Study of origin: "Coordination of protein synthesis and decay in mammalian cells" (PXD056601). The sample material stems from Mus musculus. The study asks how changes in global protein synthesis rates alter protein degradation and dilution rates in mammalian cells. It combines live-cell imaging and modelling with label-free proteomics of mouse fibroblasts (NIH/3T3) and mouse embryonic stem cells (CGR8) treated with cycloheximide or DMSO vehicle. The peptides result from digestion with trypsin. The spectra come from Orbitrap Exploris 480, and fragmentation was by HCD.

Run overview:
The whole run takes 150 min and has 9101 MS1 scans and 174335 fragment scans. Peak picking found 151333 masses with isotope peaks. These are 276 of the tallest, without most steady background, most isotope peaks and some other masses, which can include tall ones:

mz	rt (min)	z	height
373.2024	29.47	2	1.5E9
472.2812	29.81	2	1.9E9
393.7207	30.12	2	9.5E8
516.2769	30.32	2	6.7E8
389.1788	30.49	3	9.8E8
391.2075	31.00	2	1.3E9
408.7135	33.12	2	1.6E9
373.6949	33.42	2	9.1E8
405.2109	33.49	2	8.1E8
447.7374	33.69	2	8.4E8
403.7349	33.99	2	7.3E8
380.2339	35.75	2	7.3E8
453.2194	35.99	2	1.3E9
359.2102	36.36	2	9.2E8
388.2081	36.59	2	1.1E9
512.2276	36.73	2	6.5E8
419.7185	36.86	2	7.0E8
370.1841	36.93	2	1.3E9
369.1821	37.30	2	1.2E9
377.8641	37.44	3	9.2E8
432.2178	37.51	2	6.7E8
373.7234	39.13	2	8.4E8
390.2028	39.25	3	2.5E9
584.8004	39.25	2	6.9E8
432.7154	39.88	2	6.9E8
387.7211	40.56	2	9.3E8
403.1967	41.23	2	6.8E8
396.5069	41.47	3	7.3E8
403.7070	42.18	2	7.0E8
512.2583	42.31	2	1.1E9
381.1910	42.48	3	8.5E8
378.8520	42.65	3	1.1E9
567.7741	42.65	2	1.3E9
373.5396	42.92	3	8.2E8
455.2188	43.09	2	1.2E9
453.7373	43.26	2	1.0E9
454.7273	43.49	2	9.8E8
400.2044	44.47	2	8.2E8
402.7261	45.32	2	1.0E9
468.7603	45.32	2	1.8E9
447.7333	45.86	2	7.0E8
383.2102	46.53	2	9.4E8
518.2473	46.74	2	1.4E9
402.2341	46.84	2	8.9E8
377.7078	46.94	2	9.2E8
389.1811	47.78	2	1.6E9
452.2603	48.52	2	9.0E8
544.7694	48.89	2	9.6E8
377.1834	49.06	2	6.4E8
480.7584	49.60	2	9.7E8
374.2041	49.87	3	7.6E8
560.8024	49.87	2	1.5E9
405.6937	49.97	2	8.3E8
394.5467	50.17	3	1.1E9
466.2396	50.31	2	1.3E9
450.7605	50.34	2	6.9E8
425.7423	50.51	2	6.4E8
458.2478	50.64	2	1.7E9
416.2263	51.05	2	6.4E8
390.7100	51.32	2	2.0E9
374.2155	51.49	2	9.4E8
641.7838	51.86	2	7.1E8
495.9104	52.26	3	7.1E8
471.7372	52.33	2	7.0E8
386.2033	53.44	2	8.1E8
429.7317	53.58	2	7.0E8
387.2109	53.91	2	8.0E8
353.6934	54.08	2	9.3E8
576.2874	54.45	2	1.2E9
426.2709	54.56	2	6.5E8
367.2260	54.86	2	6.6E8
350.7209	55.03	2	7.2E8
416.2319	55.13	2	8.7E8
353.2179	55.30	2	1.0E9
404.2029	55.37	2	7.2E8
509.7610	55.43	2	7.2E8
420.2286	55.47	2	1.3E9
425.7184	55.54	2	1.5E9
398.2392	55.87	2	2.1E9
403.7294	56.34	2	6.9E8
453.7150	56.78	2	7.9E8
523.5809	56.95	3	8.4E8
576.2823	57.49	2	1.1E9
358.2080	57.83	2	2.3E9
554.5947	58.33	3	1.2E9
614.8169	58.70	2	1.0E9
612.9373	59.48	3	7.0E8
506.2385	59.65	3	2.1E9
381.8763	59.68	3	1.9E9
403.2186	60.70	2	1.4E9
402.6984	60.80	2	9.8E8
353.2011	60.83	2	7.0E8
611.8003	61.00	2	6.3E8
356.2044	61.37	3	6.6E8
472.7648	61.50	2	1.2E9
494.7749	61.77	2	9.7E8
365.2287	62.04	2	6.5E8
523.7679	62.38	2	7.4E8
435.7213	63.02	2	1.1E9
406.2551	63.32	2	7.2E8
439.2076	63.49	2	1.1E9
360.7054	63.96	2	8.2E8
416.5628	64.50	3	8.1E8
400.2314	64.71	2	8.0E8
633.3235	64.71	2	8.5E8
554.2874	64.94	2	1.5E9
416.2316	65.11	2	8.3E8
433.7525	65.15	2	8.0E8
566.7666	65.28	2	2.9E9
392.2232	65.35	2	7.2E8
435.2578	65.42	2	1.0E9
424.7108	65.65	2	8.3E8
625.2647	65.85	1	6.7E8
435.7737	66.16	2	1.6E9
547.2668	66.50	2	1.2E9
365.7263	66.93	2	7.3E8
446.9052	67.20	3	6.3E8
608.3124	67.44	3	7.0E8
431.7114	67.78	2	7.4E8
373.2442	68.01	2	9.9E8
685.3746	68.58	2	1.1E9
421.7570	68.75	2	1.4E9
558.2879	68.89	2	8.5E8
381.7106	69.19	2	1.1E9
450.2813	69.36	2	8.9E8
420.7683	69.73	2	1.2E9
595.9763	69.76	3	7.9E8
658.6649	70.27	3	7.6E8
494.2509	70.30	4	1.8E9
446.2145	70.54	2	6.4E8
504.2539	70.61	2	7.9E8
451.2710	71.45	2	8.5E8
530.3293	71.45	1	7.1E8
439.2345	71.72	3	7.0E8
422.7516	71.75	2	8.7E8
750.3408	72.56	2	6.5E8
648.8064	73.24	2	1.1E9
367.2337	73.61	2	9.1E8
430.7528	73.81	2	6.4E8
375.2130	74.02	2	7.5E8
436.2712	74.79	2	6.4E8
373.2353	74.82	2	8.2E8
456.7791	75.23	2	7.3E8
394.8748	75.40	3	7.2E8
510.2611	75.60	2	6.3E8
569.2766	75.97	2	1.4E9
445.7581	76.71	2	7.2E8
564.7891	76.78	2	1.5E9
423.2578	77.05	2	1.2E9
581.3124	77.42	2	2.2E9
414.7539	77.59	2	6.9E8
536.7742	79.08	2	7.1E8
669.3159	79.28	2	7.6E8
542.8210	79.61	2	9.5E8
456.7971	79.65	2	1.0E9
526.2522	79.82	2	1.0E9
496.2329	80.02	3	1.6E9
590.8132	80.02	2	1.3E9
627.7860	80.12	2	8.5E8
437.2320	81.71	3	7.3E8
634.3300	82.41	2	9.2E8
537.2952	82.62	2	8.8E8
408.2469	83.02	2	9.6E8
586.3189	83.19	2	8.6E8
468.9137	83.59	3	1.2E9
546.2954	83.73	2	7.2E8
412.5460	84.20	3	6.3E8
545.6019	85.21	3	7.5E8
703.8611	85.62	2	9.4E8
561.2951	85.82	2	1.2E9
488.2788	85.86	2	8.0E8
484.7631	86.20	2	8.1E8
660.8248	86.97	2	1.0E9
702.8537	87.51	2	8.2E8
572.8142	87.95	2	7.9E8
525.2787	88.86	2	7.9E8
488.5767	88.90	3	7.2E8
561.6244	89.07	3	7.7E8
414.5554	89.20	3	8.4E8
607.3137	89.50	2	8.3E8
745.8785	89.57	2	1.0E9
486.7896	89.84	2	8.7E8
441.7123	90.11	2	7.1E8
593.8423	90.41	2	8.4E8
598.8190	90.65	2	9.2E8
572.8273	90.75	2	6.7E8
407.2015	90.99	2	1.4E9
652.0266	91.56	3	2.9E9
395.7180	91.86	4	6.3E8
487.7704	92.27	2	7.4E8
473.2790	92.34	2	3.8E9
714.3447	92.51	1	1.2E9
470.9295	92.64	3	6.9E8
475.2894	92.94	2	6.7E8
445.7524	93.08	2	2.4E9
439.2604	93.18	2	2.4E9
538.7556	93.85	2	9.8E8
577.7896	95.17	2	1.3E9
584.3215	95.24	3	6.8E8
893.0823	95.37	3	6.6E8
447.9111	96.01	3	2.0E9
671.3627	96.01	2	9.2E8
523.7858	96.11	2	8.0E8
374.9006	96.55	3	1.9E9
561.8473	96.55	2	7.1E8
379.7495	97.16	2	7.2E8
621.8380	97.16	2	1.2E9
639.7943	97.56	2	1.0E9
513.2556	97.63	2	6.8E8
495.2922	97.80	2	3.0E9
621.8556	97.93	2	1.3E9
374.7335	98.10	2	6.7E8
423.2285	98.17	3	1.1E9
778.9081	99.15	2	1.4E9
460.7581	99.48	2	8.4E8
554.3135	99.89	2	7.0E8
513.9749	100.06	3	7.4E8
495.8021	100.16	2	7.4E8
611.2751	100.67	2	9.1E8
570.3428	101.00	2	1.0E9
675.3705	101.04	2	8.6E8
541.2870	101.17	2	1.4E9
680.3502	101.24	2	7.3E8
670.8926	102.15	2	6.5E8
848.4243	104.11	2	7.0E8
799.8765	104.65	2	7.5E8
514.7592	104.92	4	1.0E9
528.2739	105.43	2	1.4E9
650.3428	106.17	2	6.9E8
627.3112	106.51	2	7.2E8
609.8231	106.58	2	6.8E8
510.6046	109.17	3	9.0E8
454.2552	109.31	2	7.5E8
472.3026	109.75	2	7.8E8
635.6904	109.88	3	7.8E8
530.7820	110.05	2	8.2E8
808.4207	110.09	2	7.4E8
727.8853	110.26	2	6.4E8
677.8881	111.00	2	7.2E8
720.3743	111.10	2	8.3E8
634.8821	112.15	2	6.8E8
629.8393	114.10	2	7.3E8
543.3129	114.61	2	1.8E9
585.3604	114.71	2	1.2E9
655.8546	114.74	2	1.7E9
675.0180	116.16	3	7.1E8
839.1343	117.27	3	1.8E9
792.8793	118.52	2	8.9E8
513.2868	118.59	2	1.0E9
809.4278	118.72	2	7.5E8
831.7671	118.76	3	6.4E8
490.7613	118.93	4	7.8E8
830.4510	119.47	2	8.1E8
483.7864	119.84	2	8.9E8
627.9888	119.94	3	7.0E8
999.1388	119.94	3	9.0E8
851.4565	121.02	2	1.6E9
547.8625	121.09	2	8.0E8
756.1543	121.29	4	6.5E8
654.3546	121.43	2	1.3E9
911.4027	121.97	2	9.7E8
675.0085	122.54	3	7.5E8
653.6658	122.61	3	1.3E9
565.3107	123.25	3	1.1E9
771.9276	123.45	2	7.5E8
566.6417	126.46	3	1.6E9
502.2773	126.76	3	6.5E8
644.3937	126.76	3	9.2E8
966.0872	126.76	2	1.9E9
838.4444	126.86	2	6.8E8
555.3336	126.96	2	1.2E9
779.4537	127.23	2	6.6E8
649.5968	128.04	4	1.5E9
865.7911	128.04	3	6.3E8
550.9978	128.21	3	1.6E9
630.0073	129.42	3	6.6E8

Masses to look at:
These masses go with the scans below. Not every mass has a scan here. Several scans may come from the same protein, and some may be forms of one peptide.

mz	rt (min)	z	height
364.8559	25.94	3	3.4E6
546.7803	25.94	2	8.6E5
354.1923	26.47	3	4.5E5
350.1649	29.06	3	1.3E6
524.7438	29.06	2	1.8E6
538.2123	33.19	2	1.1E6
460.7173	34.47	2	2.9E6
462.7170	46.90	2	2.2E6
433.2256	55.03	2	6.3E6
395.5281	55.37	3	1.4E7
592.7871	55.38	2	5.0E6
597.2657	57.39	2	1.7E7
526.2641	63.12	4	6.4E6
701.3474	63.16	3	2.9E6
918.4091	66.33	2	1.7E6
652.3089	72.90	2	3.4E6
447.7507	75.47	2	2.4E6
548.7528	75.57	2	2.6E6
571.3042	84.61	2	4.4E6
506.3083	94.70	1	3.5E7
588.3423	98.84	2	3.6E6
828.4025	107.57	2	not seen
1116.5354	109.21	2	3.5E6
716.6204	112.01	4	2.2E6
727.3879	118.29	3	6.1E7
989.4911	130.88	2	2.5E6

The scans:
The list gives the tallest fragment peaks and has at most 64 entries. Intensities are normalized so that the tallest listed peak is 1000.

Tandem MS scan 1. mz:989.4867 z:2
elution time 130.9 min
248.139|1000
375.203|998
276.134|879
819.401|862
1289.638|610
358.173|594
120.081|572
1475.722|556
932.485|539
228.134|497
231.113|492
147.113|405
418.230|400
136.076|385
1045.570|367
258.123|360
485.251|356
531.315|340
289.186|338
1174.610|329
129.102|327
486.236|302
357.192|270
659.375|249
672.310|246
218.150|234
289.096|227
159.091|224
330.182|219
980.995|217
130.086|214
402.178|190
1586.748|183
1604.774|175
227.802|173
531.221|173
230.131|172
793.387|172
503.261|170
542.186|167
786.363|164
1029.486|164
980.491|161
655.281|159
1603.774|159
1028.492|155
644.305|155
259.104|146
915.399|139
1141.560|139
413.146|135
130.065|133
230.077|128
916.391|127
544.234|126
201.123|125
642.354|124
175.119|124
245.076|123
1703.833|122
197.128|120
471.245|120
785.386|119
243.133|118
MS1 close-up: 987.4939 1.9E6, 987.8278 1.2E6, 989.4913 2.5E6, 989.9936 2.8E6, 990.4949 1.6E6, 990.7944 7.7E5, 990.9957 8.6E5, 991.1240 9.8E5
Ion assignments: 147.113 = y1 +K, 218.150 = y2 +A, 289.186 = y3 +A, 418.230 = y4 +E, 531.315 = y5 +L, 659.375 = y6 +Q, 819.401 = y7 +C[Carbamidomethyl], 932.485 = y8 +L, 1045.570 = y9 +L, 1174.610 = y10 +E, 1289.638 = y11 +D, 1475.722 = y12 +W, 1603.774 = y13 +Q, 276.134 = b2 +QF, 375.203 = b3 +V, 503.261 = b4 +Q, 129.102 = y1-H2O, 130.086 = y1-NH3, 201.123 = y2-NH3, 1586.748 = y13-NH3, 793.387 = y13-H2O++, 258.123 = b2-H2O, 259.104 = b2-NH3, 357.192 = b3-H2O, 358.173 = b3-NH3, 485.251 = b4-H2O, 486.236 = b4-NH3, 672.310 = b5-NH3, 786.363 = b6-H2O, 915.399 = b7-H2O, 916.391 = b7-NH3, 1141.560 = b9-H2O, 248.139 = a2, 980.491 = prec-H2O++, 228.134 = internal VQ, 243.133 = internal EL, 245.076 = internal DE, 289.096 = internal C[Carbamidomethyl]Q, 402.178 = internal LC[Carbamidomethyl]Q, 471.245 = internal DELL, 531.221 = internal C[Carbamidomethyl]QLE, 120.081 = immonium F, 159.091 = immonium W, 980.995 = prec-H2O++ M+1, 1604.774 = y13 M+1
Proposed peptide: QFVQWDELLC[Carbamidomethyl]QLEAAK - near certain, 99%
From: Dynactin subunit 3 (Dctn3, Q9Z0Y1)

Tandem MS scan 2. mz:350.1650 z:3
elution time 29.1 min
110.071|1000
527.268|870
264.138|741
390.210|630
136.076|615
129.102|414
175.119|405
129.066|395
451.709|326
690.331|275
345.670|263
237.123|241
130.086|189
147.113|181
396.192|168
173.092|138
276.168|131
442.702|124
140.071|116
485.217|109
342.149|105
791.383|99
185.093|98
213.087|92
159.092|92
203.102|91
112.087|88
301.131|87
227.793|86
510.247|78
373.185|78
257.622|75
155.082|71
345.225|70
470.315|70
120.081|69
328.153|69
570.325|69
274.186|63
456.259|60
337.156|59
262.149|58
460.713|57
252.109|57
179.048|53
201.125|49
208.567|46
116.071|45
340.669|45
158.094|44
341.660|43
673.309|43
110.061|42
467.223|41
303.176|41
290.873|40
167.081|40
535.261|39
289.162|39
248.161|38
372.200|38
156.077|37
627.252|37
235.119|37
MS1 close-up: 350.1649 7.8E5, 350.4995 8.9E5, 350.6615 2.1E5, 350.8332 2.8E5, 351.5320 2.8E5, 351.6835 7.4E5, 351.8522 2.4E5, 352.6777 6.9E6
Ion assignments: 175.119 = y1 +R, 276.168 = y2 +T, 390.210 = y3 +N, 527.268 = y4 +H, 264.138 = y4++, 690.331 = y5 +Y, 345.670 = y5++, 791.383 = y6 +T, 396.192 = y6++, 460.713 = y7++ +E, 129.066 = b2 +GA, 158.094 = y1-NH3, 372.200 = y3-H2O, 373.185 = y3-NH3, 510.247 = y4-NH3, 673.309 = y5-NH3, 337.156 = y5-NH3++, 451.709 = y7-H2O++, 252.109 = internal HN, 301.131 = internal YH, 110.071 = immonium H, 112.087 = immonium R-NH3, 136.076 = immonium Y
Proposed peptide: GAETYHNTR - near certain, 99%
From: ATPase family AAA domain-containing protein 2 (Atad2, G3X963)

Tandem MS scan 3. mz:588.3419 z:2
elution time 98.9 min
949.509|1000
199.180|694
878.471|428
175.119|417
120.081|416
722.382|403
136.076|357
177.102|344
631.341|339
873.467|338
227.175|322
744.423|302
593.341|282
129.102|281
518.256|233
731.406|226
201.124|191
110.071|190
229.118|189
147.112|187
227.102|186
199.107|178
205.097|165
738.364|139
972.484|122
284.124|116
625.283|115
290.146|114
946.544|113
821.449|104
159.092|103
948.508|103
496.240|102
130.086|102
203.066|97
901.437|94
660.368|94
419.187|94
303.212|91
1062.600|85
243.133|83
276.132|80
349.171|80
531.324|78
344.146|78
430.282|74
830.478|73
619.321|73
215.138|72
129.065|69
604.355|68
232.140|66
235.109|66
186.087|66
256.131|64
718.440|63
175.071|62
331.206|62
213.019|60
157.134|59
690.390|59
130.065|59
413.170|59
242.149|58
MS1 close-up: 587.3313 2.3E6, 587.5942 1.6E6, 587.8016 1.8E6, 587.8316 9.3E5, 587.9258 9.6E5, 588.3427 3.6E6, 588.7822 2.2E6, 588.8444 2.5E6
Ion assignments: 175.119 = y1 +R, 232.140 = y2 +G, 331.206 = y3 +V, 430.282 = y4 +V, 593.341 = y5 +Y, 722.382 = y6 +E, 821.449 = y7 +V, 878.471 = y8 +G, 949.509 = y9 +A, 1062.600 = y10 +L, 227.175 = b2 +LL, 199.180 = a2, 242.149 = internal LAG, 136.076 = immonium Y
Proposed peptide: LLAGVEYVVGR - near certain, 99%
From: Nibrin (Nbn, Q9R207)
Probable co-eluting peptide: GFAYIEFSDK [z=2] - 147.112 = y1, 205.097 = b2, 276.132 = b3, 349.171 = y3, 496.240 = y4, 625.283 = y5, 738.364 = y6

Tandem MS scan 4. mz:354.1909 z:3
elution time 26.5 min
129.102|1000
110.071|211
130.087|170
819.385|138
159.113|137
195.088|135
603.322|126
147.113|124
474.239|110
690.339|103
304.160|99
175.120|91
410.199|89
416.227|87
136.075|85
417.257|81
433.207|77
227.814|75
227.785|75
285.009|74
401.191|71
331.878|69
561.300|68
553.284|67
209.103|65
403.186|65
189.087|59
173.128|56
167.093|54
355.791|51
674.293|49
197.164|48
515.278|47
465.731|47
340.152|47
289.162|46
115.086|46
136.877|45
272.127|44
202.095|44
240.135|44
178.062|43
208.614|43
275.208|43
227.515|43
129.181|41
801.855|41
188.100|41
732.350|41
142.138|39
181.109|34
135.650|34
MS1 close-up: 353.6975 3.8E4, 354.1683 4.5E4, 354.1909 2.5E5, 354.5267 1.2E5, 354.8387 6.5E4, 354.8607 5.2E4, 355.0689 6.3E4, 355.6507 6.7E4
Ion assignments: 175.120 = y1 +R, 304.160 = y2 +E, 433.207 = y3 +E, 561.300 = y4 +K, 690.339 = y5 +E, 819.385 = y6 +E, 410.199 = y6++, 474.239 = y7++ +K, 401.191 = y6-H2O++, 465.731 = y7-NH3++
Proposed peptide: LKEEKEER - near certain, 99%
From: Protein Spindly (Spdl1, Q923A2)

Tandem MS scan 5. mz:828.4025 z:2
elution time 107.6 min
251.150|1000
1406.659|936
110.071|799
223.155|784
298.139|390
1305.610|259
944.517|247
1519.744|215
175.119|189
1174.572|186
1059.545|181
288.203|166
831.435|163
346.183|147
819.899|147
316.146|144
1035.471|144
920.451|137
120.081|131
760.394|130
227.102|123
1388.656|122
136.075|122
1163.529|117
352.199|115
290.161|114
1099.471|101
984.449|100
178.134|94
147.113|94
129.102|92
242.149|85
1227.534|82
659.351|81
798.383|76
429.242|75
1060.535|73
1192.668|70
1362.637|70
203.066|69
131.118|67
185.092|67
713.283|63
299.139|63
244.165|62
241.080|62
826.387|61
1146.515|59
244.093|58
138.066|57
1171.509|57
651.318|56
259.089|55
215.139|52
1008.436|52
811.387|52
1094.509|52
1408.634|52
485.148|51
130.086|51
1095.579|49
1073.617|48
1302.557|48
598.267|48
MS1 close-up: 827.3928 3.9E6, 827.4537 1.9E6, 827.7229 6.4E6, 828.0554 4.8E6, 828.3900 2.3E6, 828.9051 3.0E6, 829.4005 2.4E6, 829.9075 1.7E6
Ion assignments: 175.119 = y1 +R, 288.203 = y2 +L, 251.150 = b2 +HI, 1388.656 = y12-NH3, 223.155 = a2, 352.199 = a3, 819.899 = prec-NH3++, 110.071 = immonium H
Proposed peptide: HIEEDEVRSSADLR - toss-up, 55%
From: Syntaxin-3 (Stx3, Q64704), if the peptide is right
Probable co-eluting peptide: HLTMDDLATALEGNR [z=2] - 346.183 = y3, 598.267 = b5, 659.351 = y6, 760.394 = y7, 831.435 = y8, 944.517 = y9, 1059.545 = y10, 1174.572 = y11, 1305.610 = y12, 1406.659 = y13, 1519.744 = y14

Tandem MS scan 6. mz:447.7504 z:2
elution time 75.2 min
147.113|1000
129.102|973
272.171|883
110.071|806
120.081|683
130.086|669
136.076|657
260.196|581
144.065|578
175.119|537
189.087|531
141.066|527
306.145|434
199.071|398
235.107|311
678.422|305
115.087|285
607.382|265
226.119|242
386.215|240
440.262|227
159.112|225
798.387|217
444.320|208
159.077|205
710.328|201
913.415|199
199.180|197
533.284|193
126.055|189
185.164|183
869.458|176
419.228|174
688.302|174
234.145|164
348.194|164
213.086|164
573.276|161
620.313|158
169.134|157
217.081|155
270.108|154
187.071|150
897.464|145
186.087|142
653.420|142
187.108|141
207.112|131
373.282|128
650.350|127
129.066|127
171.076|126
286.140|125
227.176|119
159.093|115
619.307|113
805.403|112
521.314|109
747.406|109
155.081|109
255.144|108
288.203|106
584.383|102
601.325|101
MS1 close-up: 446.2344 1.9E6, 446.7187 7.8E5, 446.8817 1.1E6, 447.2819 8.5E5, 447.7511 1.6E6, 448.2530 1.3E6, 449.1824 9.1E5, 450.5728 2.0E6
Ion assignments: 147.113 = y1 +K, 260.196 = y2 +I, 373.282 = y3 +I, 444.320 = y4 +A, 607.382 = y5 +Y, 678.422 = y6 +A, 217.081 = b2 +DT, 129.102 = y1-H2O, 130.086 = y1-NH3, 199.071 = b2-H2O, 270.108 = b3-H2O, 189.087 = a2, 306.145 = internal AYA, 348.194 = internal YAI, 419.228 = internal AYAI, 136.076 = immonium Y
Proposed peptide: DTAYAIIK - near certain, 99%
From: ATPase family AAA domain-containing protein 2 (Atad2, G3X963)

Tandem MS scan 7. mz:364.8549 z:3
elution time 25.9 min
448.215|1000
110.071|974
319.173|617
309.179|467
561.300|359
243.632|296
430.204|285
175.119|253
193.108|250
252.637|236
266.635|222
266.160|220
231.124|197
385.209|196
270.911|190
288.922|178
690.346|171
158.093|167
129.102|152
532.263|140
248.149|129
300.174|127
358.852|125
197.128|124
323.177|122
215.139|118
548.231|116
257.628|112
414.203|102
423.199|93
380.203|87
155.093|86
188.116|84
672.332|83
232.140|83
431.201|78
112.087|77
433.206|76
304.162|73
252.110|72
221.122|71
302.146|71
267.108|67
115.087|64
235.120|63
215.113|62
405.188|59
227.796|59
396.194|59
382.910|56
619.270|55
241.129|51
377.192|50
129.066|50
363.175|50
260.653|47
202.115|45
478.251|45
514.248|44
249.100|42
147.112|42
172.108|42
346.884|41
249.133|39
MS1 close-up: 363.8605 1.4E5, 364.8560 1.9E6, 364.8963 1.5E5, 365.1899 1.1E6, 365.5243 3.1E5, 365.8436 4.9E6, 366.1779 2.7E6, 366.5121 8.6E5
Ion assignments: 175.119 = y1 +R, 232.140 = y2 +G, 319.173 = y3 +S, 448.215 = y4 +E, 561.300 = y5 +I, 690.346 = y6 +E, 414.203 = y7++ +H, 478.251 = y8++ +K, 266.160 = b2 +HK, 202.115 = b3++ +H, 532.263 = b4 +E, 266.635 = b4++, 323.177 = b5++ +I, 158.093 = y1-NH3, 215.113 = y2-NH3, 302.146 = y3-NH3, 430.204 = y4-H2O, 672.332 = y6-H2O, 248.149 = b2-H2O, 249.133 = b2-NH3, 385.209 = b3-H2O, 193.108 = b3-H2O++, 514.248 = b4-H2O, 257.628 = b4-H2O++, 358.852 = prec-H2O+++, 249.100 = internal HE-H2O, 267.108 = internal HE, 110.071 = immonium H, 112.087 = immonium R-NH3
Proposed peptide: HKHEIESGR - near certain, 99%
From: GTP-binding protein 1 (Gtpbp1, O08582)
Probable co-eluting peptide: KHGGPADEER [z=3] - 304.162 = y2, 380.203 = b4, 433.206 = y3, 548.231 = y4, 619.270 = y5

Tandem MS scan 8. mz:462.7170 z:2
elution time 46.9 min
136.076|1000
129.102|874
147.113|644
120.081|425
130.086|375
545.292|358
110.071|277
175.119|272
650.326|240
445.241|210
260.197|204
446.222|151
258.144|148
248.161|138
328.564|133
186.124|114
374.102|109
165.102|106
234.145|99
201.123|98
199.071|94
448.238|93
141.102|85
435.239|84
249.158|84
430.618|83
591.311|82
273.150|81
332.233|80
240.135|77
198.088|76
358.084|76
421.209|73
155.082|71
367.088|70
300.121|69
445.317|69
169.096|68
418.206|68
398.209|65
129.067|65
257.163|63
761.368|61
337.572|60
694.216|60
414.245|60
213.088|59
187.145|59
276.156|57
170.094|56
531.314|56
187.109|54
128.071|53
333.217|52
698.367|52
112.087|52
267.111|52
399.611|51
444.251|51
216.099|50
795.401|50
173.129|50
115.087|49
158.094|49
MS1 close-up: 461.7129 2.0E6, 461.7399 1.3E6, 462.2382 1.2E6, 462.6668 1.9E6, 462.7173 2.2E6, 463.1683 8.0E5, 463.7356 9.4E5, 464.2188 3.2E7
Ion assignments: 147.113 = y1 +K, 333.217 = y3 +SV, 448.238 = y4 +D, 545.292 = y5 +P, 273.150 = y5++, 129.102 = y1-H2O, 130.086 = y1-NH3, 199.071 = b2-H2O, 300.121 = internal PDS, 136.076 = immonium Y
Proposed peptide: ESYPDSVK - near certain, 99%
From: Non-structural maintenance of chromosomes element 1 homolog (Nsmce1, Q9D720)

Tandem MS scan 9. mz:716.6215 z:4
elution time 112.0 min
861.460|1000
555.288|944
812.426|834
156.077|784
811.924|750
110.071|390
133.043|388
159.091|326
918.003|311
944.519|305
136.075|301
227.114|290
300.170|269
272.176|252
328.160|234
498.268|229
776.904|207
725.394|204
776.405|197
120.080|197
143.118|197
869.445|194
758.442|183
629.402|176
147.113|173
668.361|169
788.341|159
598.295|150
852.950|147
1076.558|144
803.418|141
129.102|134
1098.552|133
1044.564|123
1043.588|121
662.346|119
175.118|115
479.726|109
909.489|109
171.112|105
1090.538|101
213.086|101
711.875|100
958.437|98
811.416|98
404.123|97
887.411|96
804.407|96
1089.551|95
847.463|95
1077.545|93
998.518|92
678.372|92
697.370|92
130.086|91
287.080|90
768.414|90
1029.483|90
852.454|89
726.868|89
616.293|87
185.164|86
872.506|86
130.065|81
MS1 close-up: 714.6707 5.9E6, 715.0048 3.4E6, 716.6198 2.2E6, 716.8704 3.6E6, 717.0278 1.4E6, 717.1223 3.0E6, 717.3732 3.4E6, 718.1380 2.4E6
Ion assignments: 156.077 = y1 +H, 227.114 = y2 +A, 328.160 = y3 +T, 498.268 = y5 +GL, 555.288 = y6 +G, 725.394 = y8 +GL, 812.426 = y9 +S, 869.445 = y10 +G, 1029.483 = y11 +C[Carbamidomethyl], 300.170 = b2 +WL, 678.372 = b5 +LQH, 726.868 = b11++, 776.405 = b12++ +V, 811.924 = b13++ +A, 861.460 = b14++ +V, 918.003 = b15++ +I, 1098.552 = b19++, 697.370 = y15-H2O++, 803.418 = b13-NH3++, 852.454 = b14-H2O++, 852.950 = b14-NH3++, 909.489 = b15-NH3++, 1089.551 = b19-H2O++, 272.176 = a2, 143.118 = internal VA-CO, 171.112 = internal VA, 110.071 = immonium H, 133.043 = immonium C(cam), 136.075 = immonium Y, 159.091 = immonium W, 776.904 = b12++ M+1
Proposed peptide: WLLQHTEYRPQVAVIC[Carbamidomethyl]GSGLGGLTAH - near certain, 99%
From: Purine nucleoside phosphorylase (Pnp, P23492)

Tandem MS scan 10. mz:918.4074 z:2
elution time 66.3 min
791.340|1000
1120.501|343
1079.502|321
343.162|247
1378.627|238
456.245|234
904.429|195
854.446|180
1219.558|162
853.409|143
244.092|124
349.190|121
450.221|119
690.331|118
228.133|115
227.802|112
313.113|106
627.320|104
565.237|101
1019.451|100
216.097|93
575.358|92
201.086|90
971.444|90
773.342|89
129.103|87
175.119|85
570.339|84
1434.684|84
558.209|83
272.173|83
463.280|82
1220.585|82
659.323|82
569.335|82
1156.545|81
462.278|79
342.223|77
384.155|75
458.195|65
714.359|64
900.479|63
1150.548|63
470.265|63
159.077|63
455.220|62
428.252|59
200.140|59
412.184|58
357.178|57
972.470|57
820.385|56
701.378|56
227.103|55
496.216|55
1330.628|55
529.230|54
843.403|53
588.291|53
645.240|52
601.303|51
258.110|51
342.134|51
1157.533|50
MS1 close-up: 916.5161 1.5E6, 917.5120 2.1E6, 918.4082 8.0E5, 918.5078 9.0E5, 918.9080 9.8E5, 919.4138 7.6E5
Ion assignments: 450.221 = y4, 565.237 = y5 +D, 791.340 = y7 +PE, 904.429 = y8 +I, 1019.451 = y9 +D, 1120.501 = y10 +T, 1219.558 = y11 +V, 1434.684 = y13 +SQ, 244.092 = b3 +GDA, 129.103 = y1-H2O, 773.342 = y7-H2O, 313.113 = b4-H2O, 384.155 = b5-H2O, 216.097 = a3, 645.240 = internal PEDSES
Proposed peptide: GDASASQVTDIPEDSESK - near certain, 99%
From: ATPase family AAA domain-containing protein 2 (Atad2, G3X963)

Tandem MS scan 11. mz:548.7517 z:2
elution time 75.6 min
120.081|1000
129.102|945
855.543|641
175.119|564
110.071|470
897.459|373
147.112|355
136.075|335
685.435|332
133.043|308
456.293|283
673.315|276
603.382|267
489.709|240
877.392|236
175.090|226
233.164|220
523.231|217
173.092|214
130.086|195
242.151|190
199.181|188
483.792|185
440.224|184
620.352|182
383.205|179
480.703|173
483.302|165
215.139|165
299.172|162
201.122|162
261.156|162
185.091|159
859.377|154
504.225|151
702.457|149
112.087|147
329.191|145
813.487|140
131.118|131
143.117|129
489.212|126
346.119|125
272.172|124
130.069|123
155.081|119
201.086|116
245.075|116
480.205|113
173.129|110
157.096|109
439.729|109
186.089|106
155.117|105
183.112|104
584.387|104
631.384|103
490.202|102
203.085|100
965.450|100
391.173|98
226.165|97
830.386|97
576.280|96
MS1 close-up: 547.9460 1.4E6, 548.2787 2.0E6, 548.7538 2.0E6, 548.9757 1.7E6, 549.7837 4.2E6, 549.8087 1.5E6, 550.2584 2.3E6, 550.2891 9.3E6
Ion assignments: 147.112 = y1 +K, 261.156 = y2 +N, 965.450 = y8, 203.085 = b2 +MA, 129.102 = y1-H2O, 130.086 = y1-NH3, 877.392 = y7-NH3, 175.090 = a2, 120.081 = immonium F
Proposed peptide: MAEDELFNK - near certain, 99%
From: Nuclear pore complex protein Nup107 (Nup107, Q8BH74)

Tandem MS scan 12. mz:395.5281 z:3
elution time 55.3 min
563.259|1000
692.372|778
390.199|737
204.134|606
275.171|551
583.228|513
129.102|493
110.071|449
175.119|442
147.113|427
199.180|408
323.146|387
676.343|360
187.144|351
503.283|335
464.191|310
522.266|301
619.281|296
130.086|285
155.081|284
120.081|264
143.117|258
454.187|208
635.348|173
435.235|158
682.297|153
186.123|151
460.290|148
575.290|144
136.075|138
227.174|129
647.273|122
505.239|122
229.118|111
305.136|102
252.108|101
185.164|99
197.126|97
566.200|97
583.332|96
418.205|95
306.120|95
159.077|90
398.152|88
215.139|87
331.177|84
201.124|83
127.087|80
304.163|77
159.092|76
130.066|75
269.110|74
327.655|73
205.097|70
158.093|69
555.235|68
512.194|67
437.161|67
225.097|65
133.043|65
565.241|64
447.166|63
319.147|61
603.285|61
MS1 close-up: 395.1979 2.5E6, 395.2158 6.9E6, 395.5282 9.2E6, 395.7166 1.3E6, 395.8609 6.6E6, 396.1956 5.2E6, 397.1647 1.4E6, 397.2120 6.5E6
Ion assignments: 147.113 = y1 +K, 204.134 = y2 +G, 275.171 = y3 +A, 390.199 = y4 +D, 503.283 = y5 +L, 323.146 = b3 +ANH, 454.187 = b4 +M, 583.228 = b5 +E, 682.297 = b6 +V, 129.102 = y1-H2O, 130.086 = y1-NH3, 186.123 = y2-H2O, 305.136 = b3-H2O, 306.120 = b3-NH3, 437.161 = b4-NH3, 566.200 = b5-NH3, 158.093 = a2, 555.235 = a5, 398.152 = internal HME, 512.194 = internal NHME, 110.071 = immonium H
Proposed peptide: ANHMEVLDAGK - near certain, 99%
From: Purine nucleoside phosphorylase (Pnp, P23492)

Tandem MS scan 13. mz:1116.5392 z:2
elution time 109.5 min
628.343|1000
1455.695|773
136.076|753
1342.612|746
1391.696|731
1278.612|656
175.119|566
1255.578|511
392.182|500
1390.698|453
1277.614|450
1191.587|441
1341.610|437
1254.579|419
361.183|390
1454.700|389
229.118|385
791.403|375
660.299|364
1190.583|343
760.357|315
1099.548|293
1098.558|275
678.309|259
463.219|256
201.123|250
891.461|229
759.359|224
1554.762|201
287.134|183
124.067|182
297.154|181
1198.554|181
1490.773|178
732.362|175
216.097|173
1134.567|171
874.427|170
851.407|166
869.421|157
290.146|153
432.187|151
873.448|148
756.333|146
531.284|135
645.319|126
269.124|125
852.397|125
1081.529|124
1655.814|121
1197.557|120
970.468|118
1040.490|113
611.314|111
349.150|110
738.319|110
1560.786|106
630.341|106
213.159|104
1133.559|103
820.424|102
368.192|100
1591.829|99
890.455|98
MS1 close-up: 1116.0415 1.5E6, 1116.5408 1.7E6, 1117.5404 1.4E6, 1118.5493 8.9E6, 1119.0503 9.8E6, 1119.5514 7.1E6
Ion assignments: no assignments
Proposed peptide: no peptide assigned
Some peaks fit a peptide that may have been co-isolated: DLYANTVLSGGTTM[Oxidation]YPGIADR [z=2] - 175.119 = y1, 229.118 = b2, 290.146 = y2, 361.183 = y3, 392.182 = b3, 463.219 = b4, 531.284 = y5, 628.343 = y6, 678.309 = b6, 791.403 = y7, 1197.557 = y11, 1254.579 = y12, 1341.610 = y13, 1454.700 = y14

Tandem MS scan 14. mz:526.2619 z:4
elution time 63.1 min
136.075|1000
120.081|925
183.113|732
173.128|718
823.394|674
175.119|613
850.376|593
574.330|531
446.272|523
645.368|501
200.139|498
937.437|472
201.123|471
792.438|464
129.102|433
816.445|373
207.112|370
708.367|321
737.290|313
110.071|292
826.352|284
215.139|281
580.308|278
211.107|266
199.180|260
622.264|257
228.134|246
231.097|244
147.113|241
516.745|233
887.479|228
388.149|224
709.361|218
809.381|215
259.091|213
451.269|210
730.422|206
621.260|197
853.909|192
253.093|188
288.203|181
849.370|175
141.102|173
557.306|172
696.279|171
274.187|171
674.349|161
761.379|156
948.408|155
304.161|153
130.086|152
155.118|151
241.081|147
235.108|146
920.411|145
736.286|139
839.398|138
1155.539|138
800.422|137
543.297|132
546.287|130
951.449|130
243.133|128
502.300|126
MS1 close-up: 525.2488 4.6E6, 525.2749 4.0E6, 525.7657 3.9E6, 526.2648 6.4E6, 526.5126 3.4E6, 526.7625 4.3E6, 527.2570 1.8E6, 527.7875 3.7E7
Ion assignments: 175.119 = y1 +R, 274.187 = y2 +V, 502.300 = y4 +VE, 674.349 = y6 +GD, 761.379 = y7 +S, 1155.539 = y10 +HEQ, 853.909 = y15++, 228.134 = b2 +NI, 211.107 = b2-NH3, 200.139 = a2, 110.071 = immonium H
Proposed peptide: NIAPTAEHLHEQSGDVEVR - very likely, 90%
From: ATPase family AAA domain-containing protein 2 (Atad2, G3X963)

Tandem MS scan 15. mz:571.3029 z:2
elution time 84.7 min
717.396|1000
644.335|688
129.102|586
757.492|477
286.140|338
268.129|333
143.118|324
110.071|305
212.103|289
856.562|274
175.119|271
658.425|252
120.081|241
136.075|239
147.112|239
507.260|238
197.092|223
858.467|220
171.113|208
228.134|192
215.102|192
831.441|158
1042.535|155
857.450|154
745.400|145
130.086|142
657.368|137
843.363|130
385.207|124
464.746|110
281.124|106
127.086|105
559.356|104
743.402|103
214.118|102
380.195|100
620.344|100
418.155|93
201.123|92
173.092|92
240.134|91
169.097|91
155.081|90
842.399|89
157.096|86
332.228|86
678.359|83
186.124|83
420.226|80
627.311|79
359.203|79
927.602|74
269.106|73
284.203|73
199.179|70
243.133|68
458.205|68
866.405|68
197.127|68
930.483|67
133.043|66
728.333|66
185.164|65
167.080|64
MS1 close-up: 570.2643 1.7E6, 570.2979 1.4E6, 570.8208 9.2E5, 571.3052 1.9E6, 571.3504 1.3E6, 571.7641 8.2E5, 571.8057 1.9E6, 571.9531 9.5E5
Ion assignments: 147.112 = y1 +K, 420.226 = y3 +C[Carbamidomethyl]L, 507.260 = y4 +S, 620.344 = y5 +L, 717.396 = y6 +P, 359.203 = y6++, 831.441 = y7 +N, 464.746 = y8++ +P, 1042.535 = y10 +GG, 157.096 = b2 +VG, 214.118 = b3 +G, 130.086 = y1-NH3, 129.102 = a2, 186.124 = a3, 212.103 = internal GGP, 458.205 = internal PLSC[Carbamidomethyl], 133.043 = immonium C(cam)
Proposed peptide: VGGPNPLSC[Carbamidomethyl]LK - near certain, 99%
From: rRNA-processing protein UTP23 homolog (Utp23, Q9CX11)

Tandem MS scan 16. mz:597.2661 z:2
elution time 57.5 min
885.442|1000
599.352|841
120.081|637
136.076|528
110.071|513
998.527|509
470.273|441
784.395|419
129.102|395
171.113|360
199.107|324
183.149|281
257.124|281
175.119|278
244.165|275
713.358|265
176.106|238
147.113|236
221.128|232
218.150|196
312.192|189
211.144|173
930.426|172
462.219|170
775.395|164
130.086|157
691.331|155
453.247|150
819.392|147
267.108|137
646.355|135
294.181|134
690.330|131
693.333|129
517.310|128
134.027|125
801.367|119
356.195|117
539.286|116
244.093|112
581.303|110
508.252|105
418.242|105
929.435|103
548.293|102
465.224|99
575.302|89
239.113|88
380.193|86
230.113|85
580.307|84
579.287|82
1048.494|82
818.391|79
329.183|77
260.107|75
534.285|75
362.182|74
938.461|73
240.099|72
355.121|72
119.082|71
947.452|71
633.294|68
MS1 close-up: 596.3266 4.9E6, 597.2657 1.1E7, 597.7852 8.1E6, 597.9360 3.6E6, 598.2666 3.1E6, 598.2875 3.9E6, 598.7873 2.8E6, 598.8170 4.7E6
Ion assignments: no assignments
Proposed peptide: unassigned
Some peaks fit a peptide that may have been co-isolated: HELQANC[Carbamidomethyl]YEEVKDR [z=3] - 175.119 = y1, 267.108 = b2, 380.193 = b3, 418.242 = y3, 508.252 = b4, 517.310 = y4, 579.287 = b5, 646.355 = y5, 693.333 = b6, 775.395 = y6, 938.461 = y7

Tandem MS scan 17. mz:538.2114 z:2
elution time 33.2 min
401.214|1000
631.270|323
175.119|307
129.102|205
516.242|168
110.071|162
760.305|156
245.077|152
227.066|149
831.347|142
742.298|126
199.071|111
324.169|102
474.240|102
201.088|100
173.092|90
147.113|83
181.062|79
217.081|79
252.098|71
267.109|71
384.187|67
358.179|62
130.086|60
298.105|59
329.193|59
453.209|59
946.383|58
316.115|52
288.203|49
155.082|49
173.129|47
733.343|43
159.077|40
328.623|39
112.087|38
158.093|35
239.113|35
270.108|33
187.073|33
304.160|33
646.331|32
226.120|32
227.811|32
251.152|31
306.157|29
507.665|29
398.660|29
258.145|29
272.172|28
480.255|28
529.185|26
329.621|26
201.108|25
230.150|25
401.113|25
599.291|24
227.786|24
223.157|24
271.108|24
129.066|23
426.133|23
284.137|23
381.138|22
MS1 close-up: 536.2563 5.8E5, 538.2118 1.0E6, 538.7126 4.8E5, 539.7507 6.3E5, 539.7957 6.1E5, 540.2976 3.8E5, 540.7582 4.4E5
Ion assignments: 175.119 = y1 +R, 304.160 = y2 +E, 401.214 = y3 +P, 516.242 = y4 +D, 631.270 = y5 +D, 760.305 = y6 +E, 831.347 = y7 +A, 946.383 = y8 +D, 245.077 = b2 +ED, 316.115 = b3 +A, 158.093 = y1-NH3, 384.187 = y3-NH3, 742.298 = y6-H2O, 227.066 = b2-H2O, 298.105 = b3-H2O, 217.081 = a2, 159.077 = internal DA-CO, 173.092 = internal AE-CO, 187.073 = internal DA, 201.088 = internal AE, 112.087 = immonium R-NH3
Proposed peptide: EDAEDDPER - near certain, 99%
From: Nuclear pore complex protein Nup107 (Nup107, Q8BH74)

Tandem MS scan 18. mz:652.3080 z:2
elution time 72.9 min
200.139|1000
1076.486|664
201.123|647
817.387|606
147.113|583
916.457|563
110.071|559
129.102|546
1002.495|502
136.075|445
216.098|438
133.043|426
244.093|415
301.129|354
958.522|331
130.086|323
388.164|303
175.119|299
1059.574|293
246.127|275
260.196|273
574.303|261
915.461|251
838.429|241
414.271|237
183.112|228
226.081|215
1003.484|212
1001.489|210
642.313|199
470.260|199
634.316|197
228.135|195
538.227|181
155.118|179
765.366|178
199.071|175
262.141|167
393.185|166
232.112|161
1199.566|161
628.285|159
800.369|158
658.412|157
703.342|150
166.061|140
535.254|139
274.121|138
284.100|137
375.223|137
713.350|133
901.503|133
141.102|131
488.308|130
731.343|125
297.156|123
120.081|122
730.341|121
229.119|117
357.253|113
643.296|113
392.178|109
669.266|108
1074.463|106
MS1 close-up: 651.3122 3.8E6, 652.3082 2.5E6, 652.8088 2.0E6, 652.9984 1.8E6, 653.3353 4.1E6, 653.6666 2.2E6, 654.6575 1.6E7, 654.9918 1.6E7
Ion assignments: 147.113 = y1 +K, 260.196 = y2 +L, 357.253 = y3 +P, 414.271 = y4 +G, 574.303 = y5 +C[Carbamidomethyl], 703.342 = y6 +E, 817.387 = y7 +N, 916.457 = y8 +V, 1076.486 = y9 +C[Carbamidomethyl], 228.135 = b2 +NL, 388.164 = b3 +C[Carbamidomethyl], 129.102 = y1-H2O, 130.086 = y1-NH3, 200.139 = a2, 133.043 = immonium C(cam)
Proposed peptide: NLC[Carbamidomethyl]VNEC[Carbamidomethyl]GPLK - near certain, 99%
From: Nibrin (Nbn, Q9R207)

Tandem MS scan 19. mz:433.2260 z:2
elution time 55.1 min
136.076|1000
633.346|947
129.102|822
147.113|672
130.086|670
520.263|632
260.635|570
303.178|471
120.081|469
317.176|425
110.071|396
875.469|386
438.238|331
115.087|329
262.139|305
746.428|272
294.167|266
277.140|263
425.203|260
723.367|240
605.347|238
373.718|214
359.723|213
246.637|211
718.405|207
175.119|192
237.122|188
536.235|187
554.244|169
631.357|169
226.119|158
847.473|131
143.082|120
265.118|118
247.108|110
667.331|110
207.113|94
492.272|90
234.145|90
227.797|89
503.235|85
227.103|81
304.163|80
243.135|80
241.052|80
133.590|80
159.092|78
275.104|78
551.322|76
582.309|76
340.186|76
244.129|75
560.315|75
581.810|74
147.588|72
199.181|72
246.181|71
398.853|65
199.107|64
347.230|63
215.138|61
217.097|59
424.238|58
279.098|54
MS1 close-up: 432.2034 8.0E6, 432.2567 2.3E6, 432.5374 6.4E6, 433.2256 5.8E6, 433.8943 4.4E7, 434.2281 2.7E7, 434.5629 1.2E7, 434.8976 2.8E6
Ion assignments: 147.113 = y1 +K, 246.181 = y2 +V, 347.230 = y3 +T, 551.322 = y5 +GF, 723.367 = y7 +GD, 143.082 = b2 +AA, 129.102 = y1-H2O, 130.086 = y1-NH3, 115.087 = a2, 120.081 = immonium F
Proposed peptide: AAGDGFTVK - near certain, 99%
From: ATPase family AAA domain-containing protein 2 (Atad2, G3X963)
Probable co-eluting peptide: HRPELIEYDK [z=3] - 262.139 = y2, 294.167 = b2, 425.203 = y3, 520.263 = b4, 554.244 = y4, 633.346 = b5, 667.331 = y5, 746.428 = b6, 875.469 = b7

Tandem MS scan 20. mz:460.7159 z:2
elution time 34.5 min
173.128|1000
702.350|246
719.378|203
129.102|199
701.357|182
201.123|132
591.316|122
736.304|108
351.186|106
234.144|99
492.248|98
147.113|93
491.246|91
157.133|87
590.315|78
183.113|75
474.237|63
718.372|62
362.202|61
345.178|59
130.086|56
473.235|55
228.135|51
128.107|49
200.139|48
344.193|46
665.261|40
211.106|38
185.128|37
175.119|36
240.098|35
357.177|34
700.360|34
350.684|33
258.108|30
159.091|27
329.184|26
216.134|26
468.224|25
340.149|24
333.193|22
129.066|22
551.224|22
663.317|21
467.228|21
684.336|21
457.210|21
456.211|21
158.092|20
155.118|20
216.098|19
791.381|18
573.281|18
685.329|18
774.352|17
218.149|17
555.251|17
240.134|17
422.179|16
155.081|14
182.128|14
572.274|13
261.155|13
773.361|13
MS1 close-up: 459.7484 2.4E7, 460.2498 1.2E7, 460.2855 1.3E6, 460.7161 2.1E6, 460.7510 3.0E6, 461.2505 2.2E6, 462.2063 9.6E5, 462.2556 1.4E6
Ion assignments: 175.119 = y1 +R, 422.179 = y3 +C[Carbamidomethyl]S, 551.224 = y4 +E, 665.261 = y5 +N, 736.304 = y6 +A, 185.128 = b2 +AL, 158.092 = y1-NH3, 157.133 = a2
Proposed peptide: ALANEC[Carbamidomethyl]SR - very likely, 90%
From: ATPase family AAA domain-containing protein 2 (Atad2, G3X963)
Probable co-eluting peptide: TVQVEQSK [z=2] - 147.113 = y1, 201.123 = b2, 234.144 = y2, 329.184 = b3, 362.202 = y3, 491.246 = y4, 590.315 = y5, 718.372 = y6

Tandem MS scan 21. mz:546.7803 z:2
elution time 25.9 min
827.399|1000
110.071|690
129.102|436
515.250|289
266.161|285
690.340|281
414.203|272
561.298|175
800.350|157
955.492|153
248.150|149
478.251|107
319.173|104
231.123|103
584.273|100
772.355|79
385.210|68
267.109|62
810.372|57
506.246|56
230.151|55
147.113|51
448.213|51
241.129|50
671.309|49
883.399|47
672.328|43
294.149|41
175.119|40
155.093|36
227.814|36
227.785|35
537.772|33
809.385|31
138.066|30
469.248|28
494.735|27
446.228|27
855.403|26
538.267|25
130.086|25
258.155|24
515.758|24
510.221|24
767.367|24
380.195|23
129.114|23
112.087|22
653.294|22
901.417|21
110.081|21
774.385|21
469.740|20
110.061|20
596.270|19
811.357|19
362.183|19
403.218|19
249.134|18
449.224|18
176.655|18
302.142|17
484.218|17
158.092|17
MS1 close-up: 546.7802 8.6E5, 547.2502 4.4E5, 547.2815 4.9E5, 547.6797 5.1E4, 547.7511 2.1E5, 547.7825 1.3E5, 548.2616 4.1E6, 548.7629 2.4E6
Same neutral mass as scan 7, in a different charge state and at about the same time. Shared peaks include that scan's b2, y1, y3, y4, y5, y6, y7++ and y8++.
Ion assignments: 175.119 = y1 +R, 319.173 = y3 +SG, 448.213 = y4 +E, 561.298 = y5 +I, 690.340 = y6 +E, 827.399 = y7 +H, 414.203 = y7++, 955.492 = y8 +K, 478.251 = y8++, 266.161 = b2 +HK, 403.218 = b3 +H, 774.385 = b6 +EIE, 158.092 = y1-NH3, 302.142 = y3-NH3, 672.328 = y6-H2O, 809.385 = y7-H2O, 810.372 = y7-NH3, 469.248 = y8-H2O++, 469.740 = y8-NH3++, 248.150 = b2-H2O, 249.134 = b2-NH3, 385.210 = b3-H2O, 901.417 = b8-NH3, 537.772 = prec-H2O++, 538.267 = prec-NH3++, 267.109 = internal HE, 362.183 = internal HEI-H2O, 380.195 = internal HEI, 110.071 = immonium H, 112.087 = immonium R-NH3, 129.114 = immonium R
Proposed peptide: HKHEIESGR - near certain, 99%
From: GTP-binding protein 1 (Gtpbp1, O08582)

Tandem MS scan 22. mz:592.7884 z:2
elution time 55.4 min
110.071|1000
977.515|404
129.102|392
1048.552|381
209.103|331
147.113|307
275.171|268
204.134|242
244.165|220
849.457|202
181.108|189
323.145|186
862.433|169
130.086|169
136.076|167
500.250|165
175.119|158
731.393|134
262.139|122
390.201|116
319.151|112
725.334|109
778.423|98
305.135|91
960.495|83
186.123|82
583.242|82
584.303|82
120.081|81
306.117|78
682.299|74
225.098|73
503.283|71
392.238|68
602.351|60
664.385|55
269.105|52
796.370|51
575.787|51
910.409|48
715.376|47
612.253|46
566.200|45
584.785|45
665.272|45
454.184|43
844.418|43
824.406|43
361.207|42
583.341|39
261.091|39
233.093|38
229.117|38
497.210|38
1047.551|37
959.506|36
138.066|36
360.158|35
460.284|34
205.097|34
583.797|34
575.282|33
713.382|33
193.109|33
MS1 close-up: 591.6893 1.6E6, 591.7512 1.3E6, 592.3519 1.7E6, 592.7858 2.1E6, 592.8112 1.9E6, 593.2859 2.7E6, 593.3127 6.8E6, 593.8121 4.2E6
Same neutral mass as scan 12, at another charge and at about the same time. The peaks in common include that scan's b3, b4, b6, y1, y2, y3, y4 and y5.
Ion assignments: 147.113 = y1 +K, 204.134 = y2 +G, 275.171 = y3 +A, 390.201 = y4 +D, 503.283 = y5 +L, 602.351 = y6 +V, 731.393 = y7 +E, 862.433 = y8 +M, 500.250 = y9++ +H, 323.145 = b3 +ANH, 454.184 = b4 +M, 682.299 = b6 +EV, 910.409 = b8 +LD, 129.102 = y1-H2O, 130.086 = y1-NH3, 186.123 = y2-H2O, 713.382 = y7-H2O, 844.418 = y8-H2O, 305.135 = b3-H2O, 306.117 = b3-NH3, 566.200 = b5-NH3, 665.272 = b6-NH3, 229.117 = internal EV, 261.091 = internal ME, 269.105 = internal HM, 360.158 = internal MEV, 110.071 = immonium H
Proposed peptide: ANHMEVLDAGK - near certain, 99%
From: Purine nucleoside phosphorylase (Pnp, P23492)
Probable co-eluting peptide: HAQANGFSVVR [z=2] - 175.119 = y1, 209.103 = b2, 460.284 = y4, 778.423 = y7, 849.457 = y8, 977.515 = y9, 1048.552 = y10

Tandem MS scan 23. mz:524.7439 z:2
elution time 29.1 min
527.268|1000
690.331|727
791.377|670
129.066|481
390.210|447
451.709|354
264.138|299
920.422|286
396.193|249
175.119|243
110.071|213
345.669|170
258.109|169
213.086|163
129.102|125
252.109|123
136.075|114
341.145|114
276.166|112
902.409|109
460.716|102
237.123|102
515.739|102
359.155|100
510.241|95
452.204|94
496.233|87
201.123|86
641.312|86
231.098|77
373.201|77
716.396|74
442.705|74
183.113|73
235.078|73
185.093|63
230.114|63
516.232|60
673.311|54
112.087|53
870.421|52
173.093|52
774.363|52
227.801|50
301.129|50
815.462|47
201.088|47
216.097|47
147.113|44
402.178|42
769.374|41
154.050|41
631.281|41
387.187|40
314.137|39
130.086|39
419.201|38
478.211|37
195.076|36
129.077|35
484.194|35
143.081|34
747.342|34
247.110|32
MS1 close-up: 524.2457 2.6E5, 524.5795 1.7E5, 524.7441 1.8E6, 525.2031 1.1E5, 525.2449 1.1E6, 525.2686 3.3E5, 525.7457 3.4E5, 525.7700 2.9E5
The same neutral mass as scan 2, at another charge and at about the same time. Recurring here: that scan's y3, y4, y4++, y5, y5++, y6, y6++ and y7++.
Ion assignments: 175.119 = y1 +R, 276.166 = y2 +T, 390.210 = y3 +N, 527.268 = y4 +H, 264.138 = y4++, 690.331 = y5 +Y, 345.669 = y5++, 791.377 = y6 +T, 396.193 = y6++, 920.422 = y7 +E, 460.716 = y7++, 496.233 = y8++ +A, 129.066 = b2 +GA, 258.109 = b3 +E, 359.155 = b4 +T, 510.241 = y4-NH3, 673.311 = y5-NH3, 387.187 = y6-H2O++, 902.409 = y7-H2O, 451.709 = y7-H2O++, 452.204 = y7-NH3++, 341.145 = b4-H2O, 230.114 = a3, 515.739 = prec-H2O++, 516.232 = prec-NH3++, 173.093 = internal AE-CO, 201.088 = internal AE, 213.086 = internal ET-H2O, 216.097 = internal NT, 231.098 = internal ET, 252.109 = internal HN, 301.129 = internal YH, 402.178 = internal TYH, 110.071 = immonium H, 112.087 = immonium R-NH3, 136.075 = immonium Y
Proposed peptide: GAETYHNTR - near certain, 99%
From: ATPase family AAA domain-containing protein 2 (Atad2, G3X963)

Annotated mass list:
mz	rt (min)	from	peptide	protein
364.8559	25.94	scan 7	HKHEIESGR	Gtpbp1
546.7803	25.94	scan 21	HKHEIESGR	Gtpbp1
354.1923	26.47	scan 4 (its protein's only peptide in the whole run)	LKEEKEER	Spdl1 (rests on one peptide)
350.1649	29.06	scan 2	GAETYHNTR	Atad2
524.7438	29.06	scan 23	GAETYHNTR	Atad2
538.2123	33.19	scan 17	EDAEDDPER	Nup107
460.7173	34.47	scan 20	ALANEC[Carbamidomethyl]SR	Atad2
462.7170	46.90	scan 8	ESYPDSVK	Nsmce1
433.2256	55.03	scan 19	AAGDGFTVK	Atad2
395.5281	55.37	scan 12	ANHMEVLDAGK	Pnp
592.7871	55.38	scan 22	ANHMEVLDAGK	Pnp
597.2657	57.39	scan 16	unknown	-
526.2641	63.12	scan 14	NIAPTAEHLHEQSGDVEVR	Atad2
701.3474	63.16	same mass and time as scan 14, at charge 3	NIAPTAEHLHEQSGDVEVR	Atad2
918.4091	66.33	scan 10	GDASASQVTDIPEDSESK	Atad2
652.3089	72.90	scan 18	NLC[Carbamidomethyl]VNEC[Carbamidomethyl]GPLK	Nbn
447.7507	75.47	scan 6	DTAYAIIK	Atad2
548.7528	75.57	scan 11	MAEDELFNK	Nup107
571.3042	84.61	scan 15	VGGPNPLSC[Carbamidomethyl]LK	Utp23
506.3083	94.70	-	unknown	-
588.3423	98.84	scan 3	LLAGVEYVVGR	Nbn
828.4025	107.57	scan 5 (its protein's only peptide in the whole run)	HIEEDEVRSSADLR (uncertain)	Stx3, if the peptide is right (rests on one peptide)
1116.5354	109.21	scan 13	unknown	-
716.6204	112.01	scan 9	WLLQHTEYRPQVAVIC[Carbamidomethyl]GSGLGGLTAH	Pnp
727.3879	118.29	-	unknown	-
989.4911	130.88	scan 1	QFVQWDELLC[Carbamidomethyl]QLEAAK	Dctn3

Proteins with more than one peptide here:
- Scans 2, 6, 10, 14, 19, 20 and 23: 6 peptides of ATPase family AAA domain-containing protein 2 (Atad2, G3X963). These scans cover residues 54-71, 135-153, 458-465, 1056-1063 and 1245-1262 of its 1364 residues.
- Scans 3 and 18: 2 peptides of Nibrin (Nbn, Q9R207). These scans cover residues 18-28 and 671-681 of its 751 residues.
- Scans 9, 12 and 22: 2 peptides of Purine nucleoside phosphorylase (Pnp, P23492). These scans cover residues 16-41 and 255-265 of its 289 residues.
- Scans 11 and 17: 2 peptides of Nuclear pore complex protein Nup107 (Nup107, Q8BH74). These scans cover residues 415-423 and 835-843 of its 926 residues.